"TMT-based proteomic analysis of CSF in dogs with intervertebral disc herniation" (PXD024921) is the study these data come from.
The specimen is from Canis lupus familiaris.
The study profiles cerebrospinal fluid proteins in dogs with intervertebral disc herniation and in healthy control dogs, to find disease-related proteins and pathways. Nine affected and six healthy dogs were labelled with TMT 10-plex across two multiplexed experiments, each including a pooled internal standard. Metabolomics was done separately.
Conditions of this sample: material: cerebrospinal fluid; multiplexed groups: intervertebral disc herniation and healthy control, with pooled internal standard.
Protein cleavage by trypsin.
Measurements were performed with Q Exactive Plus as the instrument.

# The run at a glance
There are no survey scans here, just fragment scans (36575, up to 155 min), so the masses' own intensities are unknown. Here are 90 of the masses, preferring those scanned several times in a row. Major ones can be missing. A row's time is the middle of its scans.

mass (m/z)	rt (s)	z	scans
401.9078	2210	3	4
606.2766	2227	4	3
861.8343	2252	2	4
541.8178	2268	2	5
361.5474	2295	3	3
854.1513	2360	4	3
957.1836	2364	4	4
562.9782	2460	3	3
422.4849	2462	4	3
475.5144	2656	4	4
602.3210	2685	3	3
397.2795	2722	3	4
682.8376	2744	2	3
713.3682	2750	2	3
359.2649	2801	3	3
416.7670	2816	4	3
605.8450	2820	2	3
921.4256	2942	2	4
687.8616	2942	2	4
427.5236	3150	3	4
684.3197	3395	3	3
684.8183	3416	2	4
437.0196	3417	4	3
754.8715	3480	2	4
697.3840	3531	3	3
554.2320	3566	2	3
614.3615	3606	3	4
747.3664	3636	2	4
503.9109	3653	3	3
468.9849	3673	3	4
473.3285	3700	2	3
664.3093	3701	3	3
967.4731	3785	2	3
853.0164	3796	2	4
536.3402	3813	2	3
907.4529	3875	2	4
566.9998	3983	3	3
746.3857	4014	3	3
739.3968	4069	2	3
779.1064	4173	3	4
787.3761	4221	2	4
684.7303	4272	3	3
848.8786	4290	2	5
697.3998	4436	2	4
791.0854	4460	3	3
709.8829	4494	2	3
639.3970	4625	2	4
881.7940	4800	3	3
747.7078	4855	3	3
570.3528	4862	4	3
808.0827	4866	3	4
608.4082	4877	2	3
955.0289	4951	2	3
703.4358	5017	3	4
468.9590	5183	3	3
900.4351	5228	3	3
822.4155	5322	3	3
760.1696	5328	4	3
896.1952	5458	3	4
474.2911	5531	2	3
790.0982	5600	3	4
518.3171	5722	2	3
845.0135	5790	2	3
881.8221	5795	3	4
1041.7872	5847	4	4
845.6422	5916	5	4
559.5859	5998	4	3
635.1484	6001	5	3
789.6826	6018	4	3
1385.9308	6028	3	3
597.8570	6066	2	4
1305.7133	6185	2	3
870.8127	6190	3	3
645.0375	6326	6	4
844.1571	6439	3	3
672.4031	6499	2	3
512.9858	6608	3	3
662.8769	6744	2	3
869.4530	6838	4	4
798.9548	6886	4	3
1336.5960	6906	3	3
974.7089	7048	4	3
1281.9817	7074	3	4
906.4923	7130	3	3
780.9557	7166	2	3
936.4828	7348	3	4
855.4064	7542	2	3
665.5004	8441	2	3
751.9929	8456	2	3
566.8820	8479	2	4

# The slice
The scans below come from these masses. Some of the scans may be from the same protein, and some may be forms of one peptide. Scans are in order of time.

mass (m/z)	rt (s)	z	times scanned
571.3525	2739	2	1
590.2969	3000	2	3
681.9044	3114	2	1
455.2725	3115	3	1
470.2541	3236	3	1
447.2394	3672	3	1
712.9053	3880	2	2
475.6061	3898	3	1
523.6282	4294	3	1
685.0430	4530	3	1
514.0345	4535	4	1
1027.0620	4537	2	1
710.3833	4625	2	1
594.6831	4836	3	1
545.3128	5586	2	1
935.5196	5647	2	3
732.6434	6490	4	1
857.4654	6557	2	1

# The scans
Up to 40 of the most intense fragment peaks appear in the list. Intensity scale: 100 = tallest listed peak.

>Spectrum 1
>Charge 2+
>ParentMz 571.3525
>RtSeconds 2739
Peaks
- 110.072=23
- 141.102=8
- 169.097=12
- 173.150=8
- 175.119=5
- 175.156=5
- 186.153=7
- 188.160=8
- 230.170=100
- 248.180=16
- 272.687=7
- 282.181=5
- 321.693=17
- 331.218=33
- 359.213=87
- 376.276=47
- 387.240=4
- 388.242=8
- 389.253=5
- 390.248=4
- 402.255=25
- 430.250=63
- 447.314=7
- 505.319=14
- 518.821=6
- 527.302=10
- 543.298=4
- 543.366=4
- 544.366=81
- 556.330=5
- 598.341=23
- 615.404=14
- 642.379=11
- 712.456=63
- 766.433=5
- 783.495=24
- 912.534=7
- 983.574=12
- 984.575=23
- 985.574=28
Marked peaks: 141.102 -> int(AP-CO); 169.097 -> int(AP); 230.170 -> tag ion; 331.218 -> a1; 359.213 -> b1; 376.276 -> y1; 402.255 -> a2; 430.250 -> b2; 447.314 -> y2; 527.302 -> b3; 544.366 -> y3; 598.341 -> b4; 615.404 -> y4; 712.456 -> y5; 766.433 -> b6; 783.495 -> y6
Likeliest peptide: [+229.1629]-EAPAPAK[+229.1629], 99%
Protein: ECRG4 augurin (ECRG4, A0A8C0QIA5)

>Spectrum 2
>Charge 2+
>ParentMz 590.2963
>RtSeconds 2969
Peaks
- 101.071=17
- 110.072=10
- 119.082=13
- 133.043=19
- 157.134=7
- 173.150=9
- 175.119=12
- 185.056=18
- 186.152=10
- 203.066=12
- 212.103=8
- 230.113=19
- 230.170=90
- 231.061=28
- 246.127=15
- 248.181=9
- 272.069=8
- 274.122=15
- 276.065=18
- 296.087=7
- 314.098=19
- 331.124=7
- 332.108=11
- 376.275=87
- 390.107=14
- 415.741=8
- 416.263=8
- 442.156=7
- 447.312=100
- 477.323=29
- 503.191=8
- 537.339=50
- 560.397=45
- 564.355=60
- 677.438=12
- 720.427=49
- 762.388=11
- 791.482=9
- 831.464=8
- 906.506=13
Marked peaks: 101.071 -> Imm-Q; 133.043 -> Imm-C(cam); 203.066 -> a2; 212.103 -> int(TQ-H2O); 230.113 -> int(TQ); 230.170 -> tag ion; 231.061 -> b2; 246.127 -> int(C[+57.0215]L-CO); 274.122 -> int(C[+57.0215]L); 314.098 -> b3-H2O; 332.108 -> b3; 376.275 -> y1; 442.156 -> b4-H2O; 447.312 -> y2; 560.397 -> y3; 720.427 -> y4; 831.464 -> y5-NH3
Likeliest peptide: DDTQC[+57.0215]LAK[+229.1629], 99%
Protein: Serotransferrin (INHCA, A0A8C0TKF4)

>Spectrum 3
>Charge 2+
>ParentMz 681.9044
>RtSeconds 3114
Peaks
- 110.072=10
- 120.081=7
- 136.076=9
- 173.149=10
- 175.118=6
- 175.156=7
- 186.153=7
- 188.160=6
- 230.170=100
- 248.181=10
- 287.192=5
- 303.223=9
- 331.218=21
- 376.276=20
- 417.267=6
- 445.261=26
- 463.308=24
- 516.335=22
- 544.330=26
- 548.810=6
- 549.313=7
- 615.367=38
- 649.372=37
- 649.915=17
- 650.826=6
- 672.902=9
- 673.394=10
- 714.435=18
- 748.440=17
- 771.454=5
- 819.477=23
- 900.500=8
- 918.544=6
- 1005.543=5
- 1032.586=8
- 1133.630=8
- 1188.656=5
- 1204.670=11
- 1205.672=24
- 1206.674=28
Marked peaks: 230.170 -> tag ion; 303.223 -> a1; 331.218 -> b1; 376.276 -> y1; 417.267 -> a2; 445.261 -> b2; 463.308 -> y2; 516.335 -> a3; 544.330 -> b3; 615.367 -> b4; 649.372 -> y4; 672.902 -> parent-H2O++; 673.394 -> parent-NH3++; 714.435 -> b5; 748.440 -> y5; 771.454 -> b6; 819.477 -> y6; 900.500 -> b7; 918.544 -> y7; 1032.586 -> y8
Likeliest peptide: [+229.1629]-TNVAVGESK[+229.1629], 99%
Protein: ECRG4 augurin (ECRG4, A0A8C0QIA5)

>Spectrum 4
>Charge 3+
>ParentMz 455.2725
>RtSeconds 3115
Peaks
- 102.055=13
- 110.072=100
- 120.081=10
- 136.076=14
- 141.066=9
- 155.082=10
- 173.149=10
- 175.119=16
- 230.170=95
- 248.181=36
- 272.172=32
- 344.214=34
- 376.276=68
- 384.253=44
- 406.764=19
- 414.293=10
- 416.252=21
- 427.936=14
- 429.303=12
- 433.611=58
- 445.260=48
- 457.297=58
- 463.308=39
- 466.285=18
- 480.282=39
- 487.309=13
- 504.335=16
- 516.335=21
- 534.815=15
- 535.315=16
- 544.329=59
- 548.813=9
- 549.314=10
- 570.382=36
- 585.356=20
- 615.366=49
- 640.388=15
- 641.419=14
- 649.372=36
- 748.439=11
Marked peaks: 102.055 -> Imm-E; 230.170 -> tag ion; 376.276 -> y1; 445.260 -> b2; 463.308 -> y2; 516.335 -> a3; 544.329 -> b3; 615.366 -> b4; 649.372 -> y4; 748.439 -> y5
Likeliest peptide: [+229.1629]-TNVAVGESK[+229.1629] selected as M+1, 98%
Protein: ECRG4 augurin (ECRG4, A0A8C0QIA5)

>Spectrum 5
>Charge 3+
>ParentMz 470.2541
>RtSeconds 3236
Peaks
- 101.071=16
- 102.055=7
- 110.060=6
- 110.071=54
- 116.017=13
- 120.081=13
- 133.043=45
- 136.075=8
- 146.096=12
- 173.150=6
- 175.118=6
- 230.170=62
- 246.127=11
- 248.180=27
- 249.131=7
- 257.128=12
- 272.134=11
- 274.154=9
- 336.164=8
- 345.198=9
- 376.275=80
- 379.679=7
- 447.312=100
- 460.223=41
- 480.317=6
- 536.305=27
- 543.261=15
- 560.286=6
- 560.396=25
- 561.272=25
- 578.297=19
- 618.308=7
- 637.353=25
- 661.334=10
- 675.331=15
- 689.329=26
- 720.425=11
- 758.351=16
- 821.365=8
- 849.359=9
Relative to scan 2, the neutral mass is about 229.16 Da heavier. Shared peaks include that scan's y1, y2, y3 and y4. Shifted by that mass: that scan's b2 to 460.223, b3 to 561.272.
Marked peaks: 101.071 -> Imm-Q; 133.043 -> Imm-C(cam); 230.170 -> tag ion; 345.198 -> b1; 376.275 -> y1; 447.312 -> y2; 460.223 -> b2; 543.261 -> b3-H2O; 560.396 -> y3; 561.272 -> b3; 661.334 -> a4; 689.329 -> b4; 720.425 -> y4; 821.365 -> a5; 849.359 -> b5
Likeliest peptide: [+229.1629]-DDTQC[+57.0215]LAK[+229.1629], 99%
Protein: Serotransferrin (INHCA, A0A8C0TKF4)

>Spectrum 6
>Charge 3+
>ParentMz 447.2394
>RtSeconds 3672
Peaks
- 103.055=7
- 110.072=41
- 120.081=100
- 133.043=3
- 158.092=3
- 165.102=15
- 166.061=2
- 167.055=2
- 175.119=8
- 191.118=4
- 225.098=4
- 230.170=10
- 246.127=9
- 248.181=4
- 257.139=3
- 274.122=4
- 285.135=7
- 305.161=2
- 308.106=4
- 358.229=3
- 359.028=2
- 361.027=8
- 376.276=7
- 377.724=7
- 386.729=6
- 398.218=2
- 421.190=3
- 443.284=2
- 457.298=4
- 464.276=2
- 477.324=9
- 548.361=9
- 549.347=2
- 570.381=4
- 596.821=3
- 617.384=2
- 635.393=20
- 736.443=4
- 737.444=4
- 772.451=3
Marked peaks: 110.072 -> Imm-H; 120.081 -> Imm-F; 133.043 -> Imm-C(cam); 225.098 -> int(HS); 230.170 -> tag ion; 246.127 -> int(C[+57.0215]L-CO); 257.139 -> int(FH-CO); 274.122 -> int(C[+57.0215]L); 285.135 -> int(FH); 308.106 -> b2; 376.276 -> y1; 377.724 -> y5-H2O++; 386.729 -> y5++; 398.218 -> y8+++; 421.190 -> b3; 477.324 -> y2; 548.361 -> y3; 596.821 -> y8++; 617.384 -> y4-H2O; 635.393 -> y4; 772.451 -> y5
Likeliest peptide: FC[+57.0215]LFHSATK[+229.1629], 99%
Protein: Serotransferrin (INHCA, A0A8C0TKF4)

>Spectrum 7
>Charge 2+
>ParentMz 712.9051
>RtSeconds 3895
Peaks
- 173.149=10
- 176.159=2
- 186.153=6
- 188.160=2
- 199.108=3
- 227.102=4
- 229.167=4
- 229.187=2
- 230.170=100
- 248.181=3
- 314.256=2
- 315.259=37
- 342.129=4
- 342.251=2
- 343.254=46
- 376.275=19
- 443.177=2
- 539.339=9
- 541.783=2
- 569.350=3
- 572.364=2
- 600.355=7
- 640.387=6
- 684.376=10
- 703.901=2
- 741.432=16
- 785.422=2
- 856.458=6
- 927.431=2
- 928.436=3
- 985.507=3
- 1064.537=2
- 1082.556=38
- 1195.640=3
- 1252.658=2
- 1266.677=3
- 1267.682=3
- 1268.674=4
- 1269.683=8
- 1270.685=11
Marked peaks: 199.108 -> int(PE-CO); 227.102 -> int(PE); 230.170 -> tag ion; 315.259 -> a1; 342.129 -> int(PED); 343.254 -> b1; 376.275 -> y1; 443.177 -> int(PEDT); 539.339 -> y2; 541.783 -> y7++; 569.350 -> b3; 640.387 -> y3; 684.376 -> b4; 703.901 -> parent-H2O++; 741.432 -> y4; 785.422 -> b5; 856.458 -> y5; 985.507 -> y6; 1064.537 -> y7-H2O; 1082.556 -> y7
Likeliest peptide: [+229.1629]-LPEDTTYK[+229.1629], 99%
Protein: Serotransferrin (INHCA, A0A8C0TKF4)

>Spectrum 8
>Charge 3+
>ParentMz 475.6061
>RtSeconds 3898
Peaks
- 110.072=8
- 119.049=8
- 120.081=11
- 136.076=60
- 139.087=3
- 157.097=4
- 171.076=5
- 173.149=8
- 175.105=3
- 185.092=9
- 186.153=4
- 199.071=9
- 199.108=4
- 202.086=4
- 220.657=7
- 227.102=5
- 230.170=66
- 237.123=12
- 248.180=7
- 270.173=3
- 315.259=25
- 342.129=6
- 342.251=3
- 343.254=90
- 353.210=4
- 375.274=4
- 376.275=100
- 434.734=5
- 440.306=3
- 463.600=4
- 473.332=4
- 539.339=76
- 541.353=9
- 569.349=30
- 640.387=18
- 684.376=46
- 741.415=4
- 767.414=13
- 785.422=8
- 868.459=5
The same neutral mass as scan 7, in a different charge state and at about the same time. The peaks in common include that scan's b1, b3, b4, b5, y1, y2 and y3.
Marked peaks: 136.076 -> Imm-Y; 199.108 -> int(PE-CO); 227.102 -> int(PE); 230.170 -> tag ion; 270.173 -> y2++; 315.259 -> a1; 342.129 -> int(PED); 343.254 -> b1; 376.275 -> y1; 440.306 -> b2; 539.339 -> y2; 541.353 -> a3; 569.349 -> b3; 640.387 -> y3; 684.376 -> b4; 767.414 -> b5-H2O; 785.422 -> b5; 868.459 -> b6-H2O
Likeliest peptide: [+229.1629]-LPEDTTYK[+229.1629], 99%
Protein: Serotransferrin (INHCA, A0A8C0TKF4)

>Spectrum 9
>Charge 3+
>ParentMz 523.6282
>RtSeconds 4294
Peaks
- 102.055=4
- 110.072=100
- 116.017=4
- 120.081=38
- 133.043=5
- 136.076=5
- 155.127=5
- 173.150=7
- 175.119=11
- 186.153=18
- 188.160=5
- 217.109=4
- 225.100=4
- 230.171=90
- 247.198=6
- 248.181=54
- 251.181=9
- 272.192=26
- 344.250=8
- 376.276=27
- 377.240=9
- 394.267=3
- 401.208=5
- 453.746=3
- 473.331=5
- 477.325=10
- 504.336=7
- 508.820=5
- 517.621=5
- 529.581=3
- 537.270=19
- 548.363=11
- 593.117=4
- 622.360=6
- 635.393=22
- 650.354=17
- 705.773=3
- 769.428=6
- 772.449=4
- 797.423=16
Against scan 6, this peptide measures about 229.17 Da heavier. The peaks in common include that scan's y1, y2, y3, y4 and y5. Moved by the same mass: scan 6's b2 to 537.270, b3 to 650.354.
Marked peaks: 110.072 -> Imm-H; 120.081 -> Imm-F; 133.043 -> Imm-C(cam); 225.100 -> int(HS); 230.171 -> tag ion; 376.276 -> y1; 377.240 -> b1; 477.325 -> y2; 517.621 -> parent-H2O+++; 537.270 -> b2; 548.363 -> y3; 622.360 -> a3; 635.393 -> y4; 650.354 -> b3; 769.428 -> a4; 772.449 -> y5; 797.423 -> b4
Likeliest peptide: [+229.1629]-FC[+57.0215]LFHSATK[+229.1629], 99%
Protein: Serotransferrin (INHCA, A0A8C0TKF4)

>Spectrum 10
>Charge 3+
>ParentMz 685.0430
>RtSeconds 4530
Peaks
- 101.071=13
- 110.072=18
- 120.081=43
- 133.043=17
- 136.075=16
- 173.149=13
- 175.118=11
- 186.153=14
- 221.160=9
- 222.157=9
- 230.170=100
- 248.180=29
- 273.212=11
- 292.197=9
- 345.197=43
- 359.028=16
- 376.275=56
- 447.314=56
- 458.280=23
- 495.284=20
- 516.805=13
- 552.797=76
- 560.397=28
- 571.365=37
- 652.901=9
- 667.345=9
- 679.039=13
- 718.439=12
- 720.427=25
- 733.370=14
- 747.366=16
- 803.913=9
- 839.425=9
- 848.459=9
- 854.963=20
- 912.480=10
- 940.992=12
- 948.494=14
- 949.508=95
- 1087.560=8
Compared with scan 5, this peptide measures about 644.37 Da heavier. Recurring here: that scan's b1, y1, y2, y3 and y4.
Marked peaks: 101.071 -> Imm-Q; 120.081 -> Imm-F; 133.043 -> Imm-C(cam); 230.170 -> tag ion; 345.197 -> b1; 376.275 -> y1; 447.314 -> y2; 458.280 -> b2; 495.284 -> b6++; 552.797 -> b7++; 560.397 -> y3; 571.365 -> b3; 667.345 -> b9++; 679.039 -> parent-H2O+++; 718.439 -> b4; 720.427 -> y4; 733.370 -> y10-NH3++; 747.366 -> b10++; 803.913 -> b11++; 839.425 -> b12++; 854.963 -> y12++; 1087.560 -> b7-NH3
Likeliest peptide: [+229.1629]-DLLFRDDTQC[+57.0215]LAK[+229.1629], 99%
Protein: Serotransferrin (INHCA, A0A8C0TKF4)

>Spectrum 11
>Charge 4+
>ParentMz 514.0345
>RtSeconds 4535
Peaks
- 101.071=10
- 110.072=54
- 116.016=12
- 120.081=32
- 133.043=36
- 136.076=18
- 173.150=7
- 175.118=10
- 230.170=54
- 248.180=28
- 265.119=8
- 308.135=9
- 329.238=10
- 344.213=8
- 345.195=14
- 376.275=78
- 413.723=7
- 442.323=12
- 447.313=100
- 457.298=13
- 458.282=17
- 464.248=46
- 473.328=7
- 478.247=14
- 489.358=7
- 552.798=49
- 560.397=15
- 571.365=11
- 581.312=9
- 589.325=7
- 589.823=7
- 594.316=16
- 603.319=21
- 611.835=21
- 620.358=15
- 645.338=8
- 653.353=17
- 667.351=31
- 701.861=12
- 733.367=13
Same neutral mass as scan 10, at another charge and at about the same time. Recurring here: scan 10's b1, b2, b3, b7++, b9++, y1, y2 and y3.
Marked peaks: 101.071 -> Imm-Q; 120.081 -> Imm-F; 133.043 -> Imm-C(cam); 230.170 -> tag ion; 345.195 -> b1; 376.275 -> y1; 447.313 -> y2; 458.282 -> b2; 552.798 -> b7++; 560.397 -> y3; 571.365 -> b3; 594.316 -> b8-H2O++; 603.319 -> b8++; 667.351 -> b9++; 733.367 -> y10-NH3++
Likeliest peptide: [+229.1629]-DLLFRDDTQC[+57.0215]LAK[+229.1629], 99%
Protein: Serotransferrin (INHCA, A0A8C0TKF4)

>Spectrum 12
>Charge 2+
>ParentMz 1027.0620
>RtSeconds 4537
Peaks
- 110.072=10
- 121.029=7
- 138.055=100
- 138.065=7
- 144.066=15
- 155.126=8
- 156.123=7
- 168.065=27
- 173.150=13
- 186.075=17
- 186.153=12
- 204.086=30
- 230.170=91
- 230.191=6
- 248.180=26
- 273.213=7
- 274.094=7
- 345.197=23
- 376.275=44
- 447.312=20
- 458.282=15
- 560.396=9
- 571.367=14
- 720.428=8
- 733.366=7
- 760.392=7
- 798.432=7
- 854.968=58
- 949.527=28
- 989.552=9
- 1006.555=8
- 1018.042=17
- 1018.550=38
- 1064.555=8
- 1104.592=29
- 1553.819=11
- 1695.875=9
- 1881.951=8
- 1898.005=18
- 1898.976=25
Same neutral mass as scan 11, in a different charge state and at about the same time. Recurring here: scan 11's b1, b2, b3, y1, y2 and y3.
Marked peaks: 230.170 -> tag ion; 345.197 -> b1; 376.275 -> y1; 447.312 -> y2; 458.282 -> b2; 560.396 -> y3; 571.367 -> b3; 720.428 -> y4; 733.366 -> y10-NH3++; 798.432 -> y11++; 854.968 -> y12++; 949.527 -> y6; 989.552 -> b6; 1018.042 -> parent-H2O++; 1018.550 -> parent-NH3++; 1064.555 -> y7; 1104.592 -> b7
Likeliest peptide: [+229.1629]-DLLFRDDTQC[+57.0215]LAK[+229.1629], 99%
Protein: Serotransferrin (INHCA, A0A8C0TKF4)

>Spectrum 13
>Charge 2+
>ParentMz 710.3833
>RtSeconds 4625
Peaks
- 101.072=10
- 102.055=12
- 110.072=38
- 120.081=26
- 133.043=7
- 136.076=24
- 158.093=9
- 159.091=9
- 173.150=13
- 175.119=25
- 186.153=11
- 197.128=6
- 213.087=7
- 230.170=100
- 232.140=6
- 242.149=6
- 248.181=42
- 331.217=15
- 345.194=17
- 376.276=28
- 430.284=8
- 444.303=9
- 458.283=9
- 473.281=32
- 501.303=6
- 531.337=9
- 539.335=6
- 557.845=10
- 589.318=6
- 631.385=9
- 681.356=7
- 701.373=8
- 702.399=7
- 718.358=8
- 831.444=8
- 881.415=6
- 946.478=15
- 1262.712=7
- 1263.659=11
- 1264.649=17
Marked peaks: 102.055 -> Imm-E; 136.076 -> Imm-Y; 230.170 -> tag ion; 345.194 -> b1; 376.276 -> y1; 430.284 -> a2; 458.283 -> b2; 539.335 -> y2; 589.318 -> b3; 701.373 -> parent-H2O++; 702.399 -> y3; 718.358 -> b4; 831.444 -> y4; 881.415 -> b5
Likeliest peptide: [+229.1629]-DIMEYYK[+229.1629], 99%
Protein: Alpha-2-glycoprotein 1, zinc-binding (AZGP1, A0A8C0Z0R3)

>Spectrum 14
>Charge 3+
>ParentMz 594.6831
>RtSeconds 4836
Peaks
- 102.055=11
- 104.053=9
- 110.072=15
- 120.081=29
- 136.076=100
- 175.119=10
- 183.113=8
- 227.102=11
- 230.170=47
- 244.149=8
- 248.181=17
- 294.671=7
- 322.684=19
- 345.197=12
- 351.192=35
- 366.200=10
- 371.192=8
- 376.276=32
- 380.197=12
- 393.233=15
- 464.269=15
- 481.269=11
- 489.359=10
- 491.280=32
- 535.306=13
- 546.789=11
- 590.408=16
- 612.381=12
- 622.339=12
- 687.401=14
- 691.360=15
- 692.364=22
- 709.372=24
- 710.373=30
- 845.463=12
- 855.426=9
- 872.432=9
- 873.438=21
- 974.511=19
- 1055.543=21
Marked peaks: 102.055 -> Imm-E; 104.053 -> Imm-M; 120.081 -> Imm-F; 230.170 -> tag ion; 351.192 -> b4++; 376.276 -> y1; 481.269 -> b6++; 489.359 -> y2; 546.789 -> b7++; 590.408 -> y3
Likeliest peptide: [+229.1629]-AREDIFMVTLK[+229.1629] selected as M+1, 99%
Protein: Alpha-2-glycoprotein 1, zinc-binding (AZGP1, A0A8C0Z0R3)

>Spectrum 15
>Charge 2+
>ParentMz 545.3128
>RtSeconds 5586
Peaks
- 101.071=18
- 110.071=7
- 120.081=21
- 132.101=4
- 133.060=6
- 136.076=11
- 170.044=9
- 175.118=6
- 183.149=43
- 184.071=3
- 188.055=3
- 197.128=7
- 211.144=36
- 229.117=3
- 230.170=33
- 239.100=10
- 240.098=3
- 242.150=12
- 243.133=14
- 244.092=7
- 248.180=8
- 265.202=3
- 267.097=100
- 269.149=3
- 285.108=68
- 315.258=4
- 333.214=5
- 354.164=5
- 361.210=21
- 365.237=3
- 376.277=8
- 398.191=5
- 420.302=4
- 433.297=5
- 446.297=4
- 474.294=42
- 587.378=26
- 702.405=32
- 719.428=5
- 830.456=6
Marked peaks: 101.071 -> Imm-Q; 132.101 -> y1; 230.170 -> tag ion; 242.150 -> y2-H2O; 243.133 -> y2-NH3; 333.214 -> a1; 361.210 -> b1; 446.297 -> a2; 474.294 -> b2; 587.378 -> b3; 702.405 -> b4; 830.456 -> b5
Likeliest peptide: [+229.1629]-MLLDQQL, 99%
Protein: Serotransferrin (INHCA, A0A8C0TKF4)

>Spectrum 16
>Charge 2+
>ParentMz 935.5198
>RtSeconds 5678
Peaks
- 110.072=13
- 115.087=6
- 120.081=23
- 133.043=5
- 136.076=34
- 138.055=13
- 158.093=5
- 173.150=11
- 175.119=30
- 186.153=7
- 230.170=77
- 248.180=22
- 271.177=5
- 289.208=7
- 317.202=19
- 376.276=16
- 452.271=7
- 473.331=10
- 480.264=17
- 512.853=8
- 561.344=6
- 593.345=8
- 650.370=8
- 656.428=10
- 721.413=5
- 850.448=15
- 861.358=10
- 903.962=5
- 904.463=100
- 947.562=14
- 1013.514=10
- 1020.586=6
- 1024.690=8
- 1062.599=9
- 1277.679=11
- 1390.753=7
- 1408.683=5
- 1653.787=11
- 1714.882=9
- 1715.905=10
Marked peaks: 136.076 -> Imm-Y; 158.093 -> y1-NH3; 175.119 -> y1; 230.170 -> tag ion; 271.177 -> y2-NH3; 289.208 -> a1; 317.202 -> b1; 452.271 -> a2; 480.264 -> b2; 593.345 -> b3; 650.370 -> b4; 721.413 -> b5; 850.448 -> b6; 1013.514 -> b7; 1020.586 -> y9; 1277.679 -> y12; 1390.753 -> y13
Likeliest peptide: [+229.1629]-SYLGAEYITAVANLR, 99%
Protein: Serotransferrin (INHCA, A0A8C0TKF4)

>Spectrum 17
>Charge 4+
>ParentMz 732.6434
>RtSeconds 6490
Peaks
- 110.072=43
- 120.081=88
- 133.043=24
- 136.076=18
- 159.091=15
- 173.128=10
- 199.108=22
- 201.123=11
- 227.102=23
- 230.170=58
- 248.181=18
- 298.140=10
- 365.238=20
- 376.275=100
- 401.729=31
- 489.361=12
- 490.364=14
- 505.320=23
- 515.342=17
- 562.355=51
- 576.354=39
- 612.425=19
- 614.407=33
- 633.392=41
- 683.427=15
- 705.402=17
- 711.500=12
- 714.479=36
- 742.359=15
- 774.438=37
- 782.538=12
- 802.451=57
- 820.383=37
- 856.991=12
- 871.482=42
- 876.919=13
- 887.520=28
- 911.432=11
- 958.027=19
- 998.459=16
Marked peaks: -
Likeliest peptide: no peptide assigned

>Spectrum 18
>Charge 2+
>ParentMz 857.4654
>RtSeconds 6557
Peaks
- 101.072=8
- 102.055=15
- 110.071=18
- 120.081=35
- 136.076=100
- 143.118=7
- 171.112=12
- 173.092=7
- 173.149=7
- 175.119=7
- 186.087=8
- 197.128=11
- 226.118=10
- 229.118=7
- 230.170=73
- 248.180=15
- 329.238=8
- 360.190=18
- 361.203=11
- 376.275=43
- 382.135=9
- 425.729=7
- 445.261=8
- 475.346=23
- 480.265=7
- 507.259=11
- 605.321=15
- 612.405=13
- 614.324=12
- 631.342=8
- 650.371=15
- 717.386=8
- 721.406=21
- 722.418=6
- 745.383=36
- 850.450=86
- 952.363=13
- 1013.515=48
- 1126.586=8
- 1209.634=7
Against scan 16, the neutral mass is about 156.11 Da lighter. Shared peaks include that scan's b2, b4, b5, b6 and b7.
Marked peaks: 102.055 -> Imm-E; 136.076 -> Imm-Y; 229.118 -> y2-NH3; 230.170 -> tag ion; 480.265 -> b2; 650.371 -> b4; 721.406 -> b5; 850.450 -> b6; 1013.515 -> b7; 1209.634 -> b9-H2O
Likeliest peptide: [+229.1629]-SYLGAEYITAVANL, 90%
Protein: Serotransferrin (INHCA, A0A8C0TKF4)

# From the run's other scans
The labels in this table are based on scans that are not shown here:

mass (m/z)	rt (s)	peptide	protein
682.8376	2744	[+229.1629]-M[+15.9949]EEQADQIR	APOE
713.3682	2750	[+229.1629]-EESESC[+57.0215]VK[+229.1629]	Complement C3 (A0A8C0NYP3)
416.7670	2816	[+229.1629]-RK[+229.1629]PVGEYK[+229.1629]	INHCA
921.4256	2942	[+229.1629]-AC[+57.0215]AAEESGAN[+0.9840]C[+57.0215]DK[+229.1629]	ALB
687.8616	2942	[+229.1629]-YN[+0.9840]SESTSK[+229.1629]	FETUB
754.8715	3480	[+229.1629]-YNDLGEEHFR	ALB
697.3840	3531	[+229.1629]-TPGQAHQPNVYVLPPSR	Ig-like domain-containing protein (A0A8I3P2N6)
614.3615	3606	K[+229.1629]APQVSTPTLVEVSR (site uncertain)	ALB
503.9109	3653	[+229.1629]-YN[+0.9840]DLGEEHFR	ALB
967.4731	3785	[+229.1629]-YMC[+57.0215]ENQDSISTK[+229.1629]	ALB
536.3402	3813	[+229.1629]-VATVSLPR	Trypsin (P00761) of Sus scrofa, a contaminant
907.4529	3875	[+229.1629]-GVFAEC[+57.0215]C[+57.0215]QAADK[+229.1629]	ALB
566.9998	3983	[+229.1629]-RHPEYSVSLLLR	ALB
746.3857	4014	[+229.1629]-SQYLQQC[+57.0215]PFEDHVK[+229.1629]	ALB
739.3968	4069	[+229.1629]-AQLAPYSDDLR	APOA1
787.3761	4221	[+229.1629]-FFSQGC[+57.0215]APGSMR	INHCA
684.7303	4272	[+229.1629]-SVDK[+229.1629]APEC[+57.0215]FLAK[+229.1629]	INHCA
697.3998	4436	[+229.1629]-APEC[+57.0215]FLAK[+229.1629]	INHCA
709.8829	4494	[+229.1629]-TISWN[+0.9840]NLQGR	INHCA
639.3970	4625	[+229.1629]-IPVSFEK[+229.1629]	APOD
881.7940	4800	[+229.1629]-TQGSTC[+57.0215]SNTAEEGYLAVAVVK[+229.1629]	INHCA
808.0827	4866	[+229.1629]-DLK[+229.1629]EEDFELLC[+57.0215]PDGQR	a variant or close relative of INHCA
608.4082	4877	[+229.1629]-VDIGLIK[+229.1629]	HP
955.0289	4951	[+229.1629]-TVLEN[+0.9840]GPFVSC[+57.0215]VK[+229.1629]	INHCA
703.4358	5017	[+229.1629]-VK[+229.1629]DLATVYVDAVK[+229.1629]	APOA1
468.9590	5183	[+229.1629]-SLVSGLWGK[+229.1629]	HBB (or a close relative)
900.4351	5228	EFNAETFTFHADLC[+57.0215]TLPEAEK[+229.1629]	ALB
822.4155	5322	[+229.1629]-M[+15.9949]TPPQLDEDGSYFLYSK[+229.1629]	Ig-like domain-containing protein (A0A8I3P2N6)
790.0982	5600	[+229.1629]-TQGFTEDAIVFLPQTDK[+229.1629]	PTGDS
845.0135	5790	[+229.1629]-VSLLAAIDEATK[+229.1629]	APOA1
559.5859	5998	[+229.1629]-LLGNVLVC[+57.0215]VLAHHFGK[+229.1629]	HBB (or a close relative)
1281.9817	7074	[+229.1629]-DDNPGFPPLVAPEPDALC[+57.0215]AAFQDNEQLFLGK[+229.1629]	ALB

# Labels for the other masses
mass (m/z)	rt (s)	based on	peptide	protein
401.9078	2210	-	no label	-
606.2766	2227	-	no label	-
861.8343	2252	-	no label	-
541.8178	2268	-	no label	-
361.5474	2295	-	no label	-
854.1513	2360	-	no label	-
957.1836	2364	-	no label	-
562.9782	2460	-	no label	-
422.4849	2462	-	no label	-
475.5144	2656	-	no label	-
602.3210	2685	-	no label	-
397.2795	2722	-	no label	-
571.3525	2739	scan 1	[+229.1629]-EAPAPAK[+229.1629]	ECRG4
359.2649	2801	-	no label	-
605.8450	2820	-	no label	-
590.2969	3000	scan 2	DDTQC[+57.0215]LAK[+229.1629]	INHCA
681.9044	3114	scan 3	[+229.1629]-TNVAVGESK[+229.1629]	ECRG4
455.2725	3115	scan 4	[+229.1629]-TNVAVGESK[+229.1629] selected as M+1	ECRG4
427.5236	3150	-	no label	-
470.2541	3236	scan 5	[+229.1629]-DDTQC[+57.0215]LAK[+229.1629]	INHCA
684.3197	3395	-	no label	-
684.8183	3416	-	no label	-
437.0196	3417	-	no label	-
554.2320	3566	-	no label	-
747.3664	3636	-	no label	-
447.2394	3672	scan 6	FC[+57.0215]LFHSATK[+229.1629]	INHCA
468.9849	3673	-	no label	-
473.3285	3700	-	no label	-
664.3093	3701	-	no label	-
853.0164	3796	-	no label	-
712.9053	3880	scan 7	[+229.1629]-LPEDTTYK[+229.1629]	INHCA
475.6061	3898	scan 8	[+229.1629]-LPEDTTYK[+229.1629]	INHCA
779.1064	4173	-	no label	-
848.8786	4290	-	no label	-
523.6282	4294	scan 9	[+229.1629]-FC[+57.0215]LFHSATK[+229.1629]	INHCA
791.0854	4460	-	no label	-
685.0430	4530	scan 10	[+229.1629]-DLLFRDDTQC[+57.0215]LAK[+229.1629]	INHCA
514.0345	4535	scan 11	[+229.1629]-DLLFRDDTQC[+57.0215]LAK[+229.1629]	INHCA
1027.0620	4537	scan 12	[+229.1629]-DLLFRDDTQC[+57.0215]LAK[+229.1629]	INHCA
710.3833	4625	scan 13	[+229.1629]-DIMEYYK[+229.1629]	AZGP1
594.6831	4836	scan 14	[+229.1629]-AREDIFMVTLK[+229.1629] selected as M+1	AZGP1
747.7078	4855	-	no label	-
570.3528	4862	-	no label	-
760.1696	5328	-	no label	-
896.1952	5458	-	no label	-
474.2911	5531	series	likely a PEG-type polymer or detergent, in a series with steps of C2H4O	-
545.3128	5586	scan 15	[+229.1629]-MLLDQQL	INHCA
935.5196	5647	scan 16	[+229.1629]-SYLGAEYITAVANLR	INHCA
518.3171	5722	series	likely a PEG-type polymer or detergent, in a series with steps of C2H4O	-
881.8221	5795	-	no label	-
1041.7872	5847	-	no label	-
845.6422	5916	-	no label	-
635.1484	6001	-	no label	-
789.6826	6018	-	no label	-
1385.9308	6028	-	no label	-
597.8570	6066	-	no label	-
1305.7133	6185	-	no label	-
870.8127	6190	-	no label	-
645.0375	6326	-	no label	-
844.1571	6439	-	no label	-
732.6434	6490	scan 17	no label	-
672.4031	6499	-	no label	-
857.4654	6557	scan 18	[+229.1629]-SYLGAEYITAVANL	INHCA
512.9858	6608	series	likely a PEG-type polymer or detergent, in a series with steps of C2H4O	-
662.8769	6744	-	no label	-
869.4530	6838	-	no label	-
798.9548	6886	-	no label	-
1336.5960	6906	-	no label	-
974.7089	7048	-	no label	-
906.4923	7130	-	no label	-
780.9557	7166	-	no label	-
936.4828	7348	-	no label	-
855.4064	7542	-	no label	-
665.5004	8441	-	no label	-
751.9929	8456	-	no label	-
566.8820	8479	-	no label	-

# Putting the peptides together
- Scans 1, 3 and 4: 2 peptides of ECRG4 augurin (ECRG4, A0A8C0QIA5). These scans cover residues 42-57 of its 146 residues.
- Scans 2, 5, 6, 7, 8, 9, 10, 11, 12, 15, 16 and 18: 7 peptides of Serotransferrin (INHCA, A0A8C0TKF4). These scans cover residues 677-683 and 696-740 of its 756 residues.
- Scans 13 and 14: 2 peptides of Alpha-2-glycoprotein 1, zinc-binding (AZGP1, A0A8C0Z0R3). These scans cover residues 92-109 of its 315 residues.